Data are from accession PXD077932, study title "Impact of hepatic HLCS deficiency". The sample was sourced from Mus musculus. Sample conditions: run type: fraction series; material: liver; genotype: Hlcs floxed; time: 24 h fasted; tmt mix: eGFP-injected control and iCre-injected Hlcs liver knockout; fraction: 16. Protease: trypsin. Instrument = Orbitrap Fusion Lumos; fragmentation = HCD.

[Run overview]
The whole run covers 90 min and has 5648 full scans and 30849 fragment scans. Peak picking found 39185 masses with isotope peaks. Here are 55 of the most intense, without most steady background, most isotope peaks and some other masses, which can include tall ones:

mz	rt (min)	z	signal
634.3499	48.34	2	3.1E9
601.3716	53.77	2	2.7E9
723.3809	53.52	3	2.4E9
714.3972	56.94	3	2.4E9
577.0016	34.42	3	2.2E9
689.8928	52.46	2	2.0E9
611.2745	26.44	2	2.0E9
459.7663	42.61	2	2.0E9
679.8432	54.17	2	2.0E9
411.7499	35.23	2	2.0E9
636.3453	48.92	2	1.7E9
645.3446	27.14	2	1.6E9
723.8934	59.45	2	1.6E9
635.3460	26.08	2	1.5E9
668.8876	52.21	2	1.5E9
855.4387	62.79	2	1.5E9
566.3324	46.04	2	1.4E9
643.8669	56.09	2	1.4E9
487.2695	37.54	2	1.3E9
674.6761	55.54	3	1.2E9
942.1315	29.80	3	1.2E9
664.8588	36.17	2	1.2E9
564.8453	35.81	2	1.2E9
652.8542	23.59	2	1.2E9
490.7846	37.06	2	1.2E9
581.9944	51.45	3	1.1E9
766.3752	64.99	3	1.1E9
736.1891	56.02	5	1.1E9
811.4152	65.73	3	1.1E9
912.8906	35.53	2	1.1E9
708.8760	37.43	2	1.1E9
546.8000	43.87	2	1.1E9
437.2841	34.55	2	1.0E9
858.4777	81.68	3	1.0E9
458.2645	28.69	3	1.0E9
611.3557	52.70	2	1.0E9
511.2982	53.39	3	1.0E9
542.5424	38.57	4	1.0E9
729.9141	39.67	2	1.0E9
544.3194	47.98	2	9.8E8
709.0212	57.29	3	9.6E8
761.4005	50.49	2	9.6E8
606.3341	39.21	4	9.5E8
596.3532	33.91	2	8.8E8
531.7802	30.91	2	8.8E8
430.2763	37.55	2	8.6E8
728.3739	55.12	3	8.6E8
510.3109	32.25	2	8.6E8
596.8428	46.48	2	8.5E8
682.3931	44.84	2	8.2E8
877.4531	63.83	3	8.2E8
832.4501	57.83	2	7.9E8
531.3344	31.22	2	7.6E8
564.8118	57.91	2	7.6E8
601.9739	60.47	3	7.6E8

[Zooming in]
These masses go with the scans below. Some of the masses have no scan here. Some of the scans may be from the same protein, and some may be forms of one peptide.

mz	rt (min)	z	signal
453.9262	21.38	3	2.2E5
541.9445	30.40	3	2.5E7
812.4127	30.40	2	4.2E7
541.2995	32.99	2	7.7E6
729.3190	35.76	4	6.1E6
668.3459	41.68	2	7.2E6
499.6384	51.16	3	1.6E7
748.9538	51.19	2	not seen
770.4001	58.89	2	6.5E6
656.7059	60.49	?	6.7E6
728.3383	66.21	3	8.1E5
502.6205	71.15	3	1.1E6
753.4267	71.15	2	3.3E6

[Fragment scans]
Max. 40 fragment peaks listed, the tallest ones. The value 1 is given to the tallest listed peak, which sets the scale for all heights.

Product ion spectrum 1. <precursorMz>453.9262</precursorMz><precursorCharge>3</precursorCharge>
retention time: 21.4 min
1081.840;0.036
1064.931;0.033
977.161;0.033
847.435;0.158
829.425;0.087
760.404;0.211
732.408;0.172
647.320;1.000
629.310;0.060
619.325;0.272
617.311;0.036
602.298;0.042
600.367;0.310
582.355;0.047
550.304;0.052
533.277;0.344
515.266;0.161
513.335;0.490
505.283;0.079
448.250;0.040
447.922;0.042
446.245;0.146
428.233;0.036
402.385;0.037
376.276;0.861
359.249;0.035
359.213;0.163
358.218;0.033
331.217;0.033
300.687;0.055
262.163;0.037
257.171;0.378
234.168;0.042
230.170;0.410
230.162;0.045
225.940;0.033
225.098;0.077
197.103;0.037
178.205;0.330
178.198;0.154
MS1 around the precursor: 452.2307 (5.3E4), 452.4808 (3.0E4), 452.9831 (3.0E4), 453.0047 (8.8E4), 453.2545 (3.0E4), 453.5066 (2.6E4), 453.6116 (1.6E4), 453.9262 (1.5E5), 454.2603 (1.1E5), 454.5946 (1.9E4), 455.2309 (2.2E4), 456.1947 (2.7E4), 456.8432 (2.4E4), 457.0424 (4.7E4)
First choice: (tmt)-ESSNLSHK(tmt), probability 99%
Peaks accounted for: 376.276 y1+ | 513.335 y2+ | 257.171 y2++ | 600.367 y3+ | 300.687 y3++ | 359.213 b1+ | 446.245 b2+ | 533.277 b3+ | 647.320 b4+ | 760.404 b5+ | 847.435 b6+ | 359.249 y1-NH3+ | 582.355 y3-H2O+ | 428.233 b2-H2O+ | 515.266 b3-H2O+ | 629.310 b4-H2O+ | 829.425 b6-H2O+ | 331.217 a1+ | 505.283 a3+ | 619.325 a4+ | 732.408 a5+ | 447.922 precursor-H2O+++ | 448.250 precursor-NH3+++ | 197.103 int SH-CO | 225.098 int SH | 230.170 cleaved tag

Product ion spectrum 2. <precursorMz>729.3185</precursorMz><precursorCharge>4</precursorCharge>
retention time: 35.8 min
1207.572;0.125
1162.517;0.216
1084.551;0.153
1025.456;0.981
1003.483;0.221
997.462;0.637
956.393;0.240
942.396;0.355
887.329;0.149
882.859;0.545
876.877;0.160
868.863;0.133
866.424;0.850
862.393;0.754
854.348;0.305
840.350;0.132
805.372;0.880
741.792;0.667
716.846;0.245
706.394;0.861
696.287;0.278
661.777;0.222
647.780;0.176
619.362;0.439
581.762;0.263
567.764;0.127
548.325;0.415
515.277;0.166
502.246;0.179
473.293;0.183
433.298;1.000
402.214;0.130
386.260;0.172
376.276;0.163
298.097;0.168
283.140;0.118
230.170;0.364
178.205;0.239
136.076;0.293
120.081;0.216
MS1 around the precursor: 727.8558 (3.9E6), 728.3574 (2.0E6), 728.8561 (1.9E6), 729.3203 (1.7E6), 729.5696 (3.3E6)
First choice: (tmt)-GVSC(cam)GDGYHC(cam)C(cam)PQGFHC(cam)SADGK(tmt), probability 99%
Peaks accounted for: 376.276 y1+ | 433.298 y2+ | 548.325 y3+ | 619.362 y4+ | 706.394 y5+ | 866.424 y6+ | 1003.483 y7+ | 502.246 y7++ | 1207.572 y9+ | 716.846 y11++ | 876.877 y13++ | 386.260 b2+ | 473.293 b3+ | 805.372 b6+ | 862.393 b7+ | 1025.456 b8+ | 1162.517 b9+ | 581.762 b9++ | 661.777 b10++ | 741.792 b11++ | 854.348 b13++ | 882.859 b14++ | 956.393 b15++ | 997.462 a8+ | 283.140 int PQG | 298.097 int HC(cam) | 120.081 immonium F | 136.076 immonium Y | 230.170 cleaved tag

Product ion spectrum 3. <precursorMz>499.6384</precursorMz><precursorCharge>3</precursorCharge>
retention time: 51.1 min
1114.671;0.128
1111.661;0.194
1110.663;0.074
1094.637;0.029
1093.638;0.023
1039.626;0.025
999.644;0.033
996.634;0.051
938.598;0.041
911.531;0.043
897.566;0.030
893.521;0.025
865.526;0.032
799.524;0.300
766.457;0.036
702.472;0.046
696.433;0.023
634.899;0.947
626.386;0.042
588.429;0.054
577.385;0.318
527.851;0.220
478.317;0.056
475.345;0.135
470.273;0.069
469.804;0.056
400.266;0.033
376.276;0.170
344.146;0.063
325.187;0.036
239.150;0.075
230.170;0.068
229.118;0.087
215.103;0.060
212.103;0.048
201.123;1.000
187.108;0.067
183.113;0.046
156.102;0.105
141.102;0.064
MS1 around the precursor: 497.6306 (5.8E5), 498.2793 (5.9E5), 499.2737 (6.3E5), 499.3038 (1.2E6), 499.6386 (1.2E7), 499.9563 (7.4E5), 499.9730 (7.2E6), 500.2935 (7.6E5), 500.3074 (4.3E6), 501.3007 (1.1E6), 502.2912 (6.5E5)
First choice: DIDVVRPNIVK(tmt), probability 99%
Peaks accounted for: 376.276 y1+ | 475.345 y2+ | 588.429 y3+ | 702.472 y4+ | 799.524 y5+ | 400.266 y5++ | 478.317 y6++ | 527.851 y7++ | 577.385 y8++ | 634.899 y9++ | 229.118 b2+ | 344.146 b3+ | 938.598 y6-NH3+ | 469.804 y6-NH3++ | 626.386 y9-NH3++ | 201.123 a2+ | 187.108 int DV-CO | 212.103 int PN | 215.103 int DV | 325.187 int PNI | 470.273 int DVVR | 230.170 cleaved tag

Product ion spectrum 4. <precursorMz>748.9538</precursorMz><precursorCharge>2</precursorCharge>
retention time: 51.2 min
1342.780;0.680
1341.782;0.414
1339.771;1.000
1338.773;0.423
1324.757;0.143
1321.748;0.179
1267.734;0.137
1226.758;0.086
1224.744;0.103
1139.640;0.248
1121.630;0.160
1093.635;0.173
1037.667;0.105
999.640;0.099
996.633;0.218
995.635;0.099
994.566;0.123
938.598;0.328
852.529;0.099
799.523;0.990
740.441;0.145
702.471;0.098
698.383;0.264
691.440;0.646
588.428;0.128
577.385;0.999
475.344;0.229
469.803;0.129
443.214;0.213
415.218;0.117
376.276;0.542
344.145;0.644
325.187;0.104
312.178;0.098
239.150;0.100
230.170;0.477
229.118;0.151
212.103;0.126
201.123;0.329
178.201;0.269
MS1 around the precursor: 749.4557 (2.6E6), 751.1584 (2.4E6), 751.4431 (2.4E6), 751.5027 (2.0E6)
Same neutral mass as scan 3, in a different charge state and at about the same time. Shared peaks include scan 3's b2+, b3+, y1+, y2+, y3+, y4+, y5+ and y8++.
First choice: DIDVVRPNIVK(tmt), probability 99%
Peaks accounted for: 376.276 y1+ | 475.344 y2+ | 588.428 y3+ | 702.471 y4+ | 799.523 y5+ | 577.385 y8++ | 691.440 y10++ | 229.118 b2+ | 344.145 b3+ | 443.214 b4+ | 698.383 b6+ | 1121.630 b10+ | 938.598 y6-NH3+ | 469.803 y6-NH3++ | 1037.667 y7-NH3+ | 201.123 a2+ | 415.218 a4+ | 1093.635 a10+ | 740.441 precursor-NH3++ | 212.103 int PN | 325.187 int PNI | 230.170 cleaved tag

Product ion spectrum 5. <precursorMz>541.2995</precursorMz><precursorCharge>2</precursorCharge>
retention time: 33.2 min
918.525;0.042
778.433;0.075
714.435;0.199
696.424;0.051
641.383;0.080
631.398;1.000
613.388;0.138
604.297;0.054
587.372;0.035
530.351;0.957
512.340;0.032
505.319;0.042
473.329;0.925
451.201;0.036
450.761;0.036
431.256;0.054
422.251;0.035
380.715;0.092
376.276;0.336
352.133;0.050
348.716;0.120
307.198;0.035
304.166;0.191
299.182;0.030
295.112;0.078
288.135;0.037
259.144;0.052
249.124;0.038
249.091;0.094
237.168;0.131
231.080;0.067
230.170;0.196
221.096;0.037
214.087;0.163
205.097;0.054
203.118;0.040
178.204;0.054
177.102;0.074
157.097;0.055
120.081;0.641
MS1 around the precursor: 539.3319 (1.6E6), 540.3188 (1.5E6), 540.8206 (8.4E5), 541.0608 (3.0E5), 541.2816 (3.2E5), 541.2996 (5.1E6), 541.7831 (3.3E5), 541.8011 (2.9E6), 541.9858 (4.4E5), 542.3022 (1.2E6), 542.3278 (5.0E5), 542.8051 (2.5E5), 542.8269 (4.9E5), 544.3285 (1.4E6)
First choice: VGFM(ox)TGPK(tmt), probability 99%
Peaks accounted for: 376.276 y1+ | 473.329 y2+ | 530.351 y3+ | 631.398 y4+ | 778.433 y5+ | 157.097 b2+ | 304.166 b3+ | 451.201 b4+ | 512.340 y3-H2O+ | 613.388 y4-H2O+ | 307.198 y4-H2O++ | 714.435 y5-CH4SO+ | 380.715 y5-H2O++ | 918.525 y7-CH4SO+ | 177.102 int GF-CO | 205.097 int GF | 221.096 int M(ox)T-CO | 231.080 int M(ox)T-H2O | 249.091 int M(ox)T | 295.112 int FM(ox) | 352.133 int GFM(ox) | 120.081 immonium F | 230.170 cleaved tag

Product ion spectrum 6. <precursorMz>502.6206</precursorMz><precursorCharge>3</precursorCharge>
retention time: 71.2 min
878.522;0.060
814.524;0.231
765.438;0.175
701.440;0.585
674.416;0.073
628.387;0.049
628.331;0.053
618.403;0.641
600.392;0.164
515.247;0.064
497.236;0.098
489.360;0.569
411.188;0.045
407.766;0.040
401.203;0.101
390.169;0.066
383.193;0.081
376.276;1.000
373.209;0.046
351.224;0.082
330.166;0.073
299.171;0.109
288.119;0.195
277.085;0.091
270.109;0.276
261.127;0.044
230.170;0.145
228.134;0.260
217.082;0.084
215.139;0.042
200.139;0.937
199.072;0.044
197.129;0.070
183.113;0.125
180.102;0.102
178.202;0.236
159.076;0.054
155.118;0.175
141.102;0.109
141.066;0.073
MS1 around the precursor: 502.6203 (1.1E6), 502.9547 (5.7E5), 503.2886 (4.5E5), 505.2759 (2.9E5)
First choice: NIASEIIM(ox)EIK(tmt), probability 99%
Peaks accounted for: 376.276 y1+ | 489.360 y2+ | 618.403 y3+ | 765.438 y4+ | 878.522 y5+ | 228.134 b2+ | 299.171 b3+ | 515.247 b5+ | 628.331 b6+ | 600.392 y3-H2O+ | 701.440 y4-CH4SO+ | 814.524 y5-CH4SO+ | 497.236 b5-H2O+ | 200.139 a2+ | 141.066 int AS-H2O | 159.076 int AS | 199.072 int SE-H2O | 217.082 int SE | 261.127 int IM(ox) | 270.109 int ASE-H2O | 277.085 int M(ox)E | 288.119 int ASE | 330.166 int SEI | 390.169 int IM(ox)E | 401.203 int IASE | 230.170 cleaved tag

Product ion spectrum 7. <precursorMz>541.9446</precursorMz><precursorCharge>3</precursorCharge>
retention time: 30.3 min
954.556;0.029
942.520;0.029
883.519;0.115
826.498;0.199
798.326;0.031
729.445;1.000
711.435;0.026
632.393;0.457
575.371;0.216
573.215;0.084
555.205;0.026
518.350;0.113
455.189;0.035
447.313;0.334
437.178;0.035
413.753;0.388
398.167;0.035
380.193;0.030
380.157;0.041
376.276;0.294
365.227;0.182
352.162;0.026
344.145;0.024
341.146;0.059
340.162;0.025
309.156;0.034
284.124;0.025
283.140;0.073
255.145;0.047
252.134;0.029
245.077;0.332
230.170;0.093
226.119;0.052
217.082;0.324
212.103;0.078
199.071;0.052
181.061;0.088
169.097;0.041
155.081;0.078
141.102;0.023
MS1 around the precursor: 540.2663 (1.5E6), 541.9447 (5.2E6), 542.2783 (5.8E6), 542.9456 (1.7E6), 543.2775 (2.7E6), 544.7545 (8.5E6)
First choice: DEVDGGPAGPPGGAAK(tmt), probability 99%
Peaks accounted for: 376.276 y1+ | 447.313 y2+ | 518.350 y3+ | 575.371 y4+ | 632.393 y5+ | 729.445 y6+ | 365.227 y6++ | 826.498 y7+ | 413.753 y7++ | 883.519 y8+ | 954.556 y9+ | 245.077 b2+ | 344.145 b3+ | 573.215 b6+ | 798.326 b9+ | 555.205 b6-H2O+ | 217.082 a2+ | 141.102 int PA-CO | 155.081 int GP | 169.097 int PA | 212.103 int GGP | 226.119 int GPA | 252.134 int GPP | 283.140 int GGPA | 309.156 int GPPG | 380.193 int PPGGA | 230.170 cleaved tag

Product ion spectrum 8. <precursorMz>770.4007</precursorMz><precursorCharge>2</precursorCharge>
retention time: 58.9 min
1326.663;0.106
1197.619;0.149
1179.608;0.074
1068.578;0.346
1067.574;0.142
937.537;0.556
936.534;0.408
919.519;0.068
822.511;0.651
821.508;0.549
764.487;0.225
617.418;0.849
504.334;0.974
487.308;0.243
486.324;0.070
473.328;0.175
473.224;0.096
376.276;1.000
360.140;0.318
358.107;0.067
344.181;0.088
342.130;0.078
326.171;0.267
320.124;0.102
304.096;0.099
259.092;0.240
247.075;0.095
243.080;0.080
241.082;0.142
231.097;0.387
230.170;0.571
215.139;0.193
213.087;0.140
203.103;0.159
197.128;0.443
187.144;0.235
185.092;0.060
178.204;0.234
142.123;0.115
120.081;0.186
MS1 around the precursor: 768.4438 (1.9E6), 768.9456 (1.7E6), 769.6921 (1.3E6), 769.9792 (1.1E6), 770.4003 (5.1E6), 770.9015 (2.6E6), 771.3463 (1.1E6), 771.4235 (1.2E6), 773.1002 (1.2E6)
First choice: ITEEMDGFLQK(tmt), probability 99%
Peaks accounted for: 376.276 y1+ | 504.334 y2+ | 617.418 y3+ | 764.487 y4+ | 821.508 y5+ | 936.534 y6+ | 1067.574 y7+ | 215.139 b2+ | 344.181 b3+ | 473.224 b4+ | 486.324 y2-H2O+ | 487.308 y2-NH3+ | 197.128 b2-H2O+ | 326.171 b3-H2O+ | 187.144 a2+ | 203.103 int TE-CO | 213.087 int TE-H2O | 231.097 int TE | 241.082 int EE-H2O | 247.075 int MD | 259.092 int EE | 304.096 int MDG | 320.124 int DGF | 342.130 int TEE-H2O | 360.140 int TEE | 120.081 immonium F | 230.170 cleaved tag

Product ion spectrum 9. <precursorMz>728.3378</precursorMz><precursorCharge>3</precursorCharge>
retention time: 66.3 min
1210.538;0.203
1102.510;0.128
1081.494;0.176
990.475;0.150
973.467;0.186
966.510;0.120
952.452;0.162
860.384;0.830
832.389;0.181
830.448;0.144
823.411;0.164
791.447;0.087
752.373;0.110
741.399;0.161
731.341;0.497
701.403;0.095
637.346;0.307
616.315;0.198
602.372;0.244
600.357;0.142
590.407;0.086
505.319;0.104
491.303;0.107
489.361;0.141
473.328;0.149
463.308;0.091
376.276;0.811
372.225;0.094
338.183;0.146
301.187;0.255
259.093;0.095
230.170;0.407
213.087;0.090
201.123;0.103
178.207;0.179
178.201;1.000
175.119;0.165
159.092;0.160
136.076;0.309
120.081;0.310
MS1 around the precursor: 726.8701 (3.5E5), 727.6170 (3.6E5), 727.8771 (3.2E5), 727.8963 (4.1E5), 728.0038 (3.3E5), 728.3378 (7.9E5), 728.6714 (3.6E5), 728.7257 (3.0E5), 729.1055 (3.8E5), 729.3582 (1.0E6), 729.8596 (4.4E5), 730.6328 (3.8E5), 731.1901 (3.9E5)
First choice: (tmt)-AAEDDELEEEADWIYR, probability 99%
Peaks accounted for: 175.119 y1+ | 338.183 y2+ | 637.346 y4+ | 752.373 y5+ | 823.411 y6+ | 952.452 y7+ | 1081.494 y8+ | 1210.538 y9+ | 616.315 b4+ | 731.341 b5+ | 860.384 b6+ | 973.467 b7+ | 1102.510 b8+ | 832.389 a6+ | 259.093 int EE | 136.076 immonium Y | 159.092 immonium W | 230.170 cleaved tag

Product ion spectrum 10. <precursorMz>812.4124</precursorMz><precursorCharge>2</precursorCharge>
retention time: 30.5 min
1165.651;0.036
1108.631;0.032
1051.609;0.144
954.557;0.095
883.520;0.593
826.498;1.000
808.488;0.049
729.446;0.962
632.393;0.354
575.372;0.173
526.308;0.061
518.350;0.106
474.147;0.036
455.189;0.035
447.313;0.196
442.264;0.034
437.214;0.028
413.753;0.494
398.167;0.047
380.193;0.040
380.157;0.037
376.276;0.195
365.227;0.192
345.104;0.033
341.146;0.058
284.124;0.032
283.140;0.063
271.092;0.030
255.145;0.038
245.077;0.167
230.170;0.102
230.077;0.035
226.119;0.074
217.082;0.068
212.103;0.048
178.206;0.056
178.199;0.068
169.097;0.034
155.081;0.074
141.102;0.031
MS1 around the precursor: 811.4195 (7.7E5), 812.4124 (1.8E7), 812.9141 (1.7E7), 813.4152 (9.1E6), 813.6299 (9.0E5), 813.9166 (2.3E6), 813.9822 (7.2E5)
The same neutral mass as scan 7, in a different charge state and at about the same time. The peaks in common include scan 7's y2+, y3+, y4+, y5+, y6+, y7+, y8+ and y9+.
First choice: DEVDGGPAGPPGGAAK(tmt), probability 99%
Peaks accounted for: 376.276 y1+ | 447.313 y2+ | 518.350 y3+ | 575.372 y4+ | 632.393 y5+ | 729.446 y6+ | 826.498 y7+ | 883.520 y8+ | 442.264 y8++ | 954.557 y9+ | 1051.609 y10+ | 526.308 y10++ | 1108.631 y11+ | 1165.651 y12+ | 245.077 b2+ | 217.082 a2+ | 141.102 int PA-CO | 155.081 int GP | 169.097 int PA | 212.103 int GGP | 226.119 int GPA | 230.077 int DGG | 283.140 int GGPA | 380.193 int PPGGA | 230.170 cleaved tag

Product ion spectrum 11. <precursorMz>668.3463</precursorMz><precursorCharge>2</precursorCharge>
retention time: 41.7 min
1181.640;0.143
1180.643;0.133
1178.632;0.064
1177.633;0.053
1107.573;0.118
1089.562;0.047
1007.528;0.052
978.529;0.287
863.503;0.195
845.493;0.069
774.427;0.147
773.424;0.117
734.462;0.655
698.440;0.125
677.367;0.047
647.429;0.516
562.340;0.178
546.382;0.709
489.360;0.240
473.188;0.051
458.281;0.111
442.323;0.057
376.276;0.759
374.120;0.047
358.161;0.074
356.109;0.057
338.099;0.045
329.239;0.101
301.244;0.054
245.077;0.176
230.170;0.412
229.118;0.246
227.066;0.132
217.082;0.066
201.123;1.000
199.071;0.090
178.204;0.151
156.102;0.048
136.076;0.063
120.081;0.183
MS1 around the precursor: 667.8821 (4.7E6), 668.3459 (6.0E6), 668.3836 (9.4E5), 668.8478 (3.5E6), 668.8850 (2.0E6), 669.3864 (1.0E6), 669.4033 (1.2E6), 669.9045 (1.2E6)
First choice: DIEDESTGLK(tmt), probability 99%
Peaks accounted for: 376.276 y1+ | 489.360 y2+ | 546.382 y3+ | 647.429 y4+ | 734.462 y5+ | 863.503 y6+ | 978.529 y7+ | 1107.573 y8+ | 229.118 b2+ | 358.161 b3+ | 473.188 b4+ | 845.493 y6-H2O+ | 1089.562 y8-H2O+ | 201.123 a2+ | 199.071 int ES-H2O | 217.082 int ES | 227.066 int ED-H2O | 245.077 int ED | 356.109 int EDE-H2O | 374.120 int EDE | 230.170 cleaved tag

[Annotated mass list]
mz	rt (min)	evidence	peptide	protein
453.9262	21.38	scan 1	(tmt)-ESSNLSHK(tmt)	Gulo
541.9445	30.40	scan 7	DEVDGGPAGPPGGAAK(tmt)	Tmem30a
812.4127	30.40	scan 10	DEVDGGPAGPPGGAAK(tmt)	Tmem30a
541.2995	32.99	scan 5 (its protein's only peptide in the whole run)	VGFM(ox)TGPK(tmt)	Aadat (rests on one peptide)
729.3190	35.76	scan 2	(tmt)-GVSC(cam)GDGYHC(cam)C(cam)PQGFHC(cam)SADGK(tmt)	Grn
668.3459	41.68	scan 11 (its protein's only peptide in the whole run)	DIEDESTGLK(tmt)	Serpinb1a (or a close relative) (rests on one peptide)
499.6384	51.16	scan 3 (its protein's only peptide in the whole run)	DIDVVRPNIVK(tmt)	Mrps6 (rests on one peptide)
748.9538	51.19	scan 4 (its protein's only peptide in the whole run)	DIDVVRPNIVK(tmt)	Mrps6 (rests on one peptide)
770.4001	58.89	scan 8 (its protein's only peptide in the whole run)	ITEEMDGFLQK(tmt)	Pmm2 (rests on one peptide)
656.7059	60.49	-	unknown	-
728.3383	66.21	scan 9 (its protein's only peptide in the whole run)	(tmt)-AAEDDELEEEADWIYR	Supt6h (rests on one peptide)
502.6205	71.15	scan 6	NIASEIIM(ox)EIK(tmt)	Ece1
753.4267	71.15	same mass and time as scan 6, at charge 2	NIASEIIM(ox)EIK(tmt)	Ece1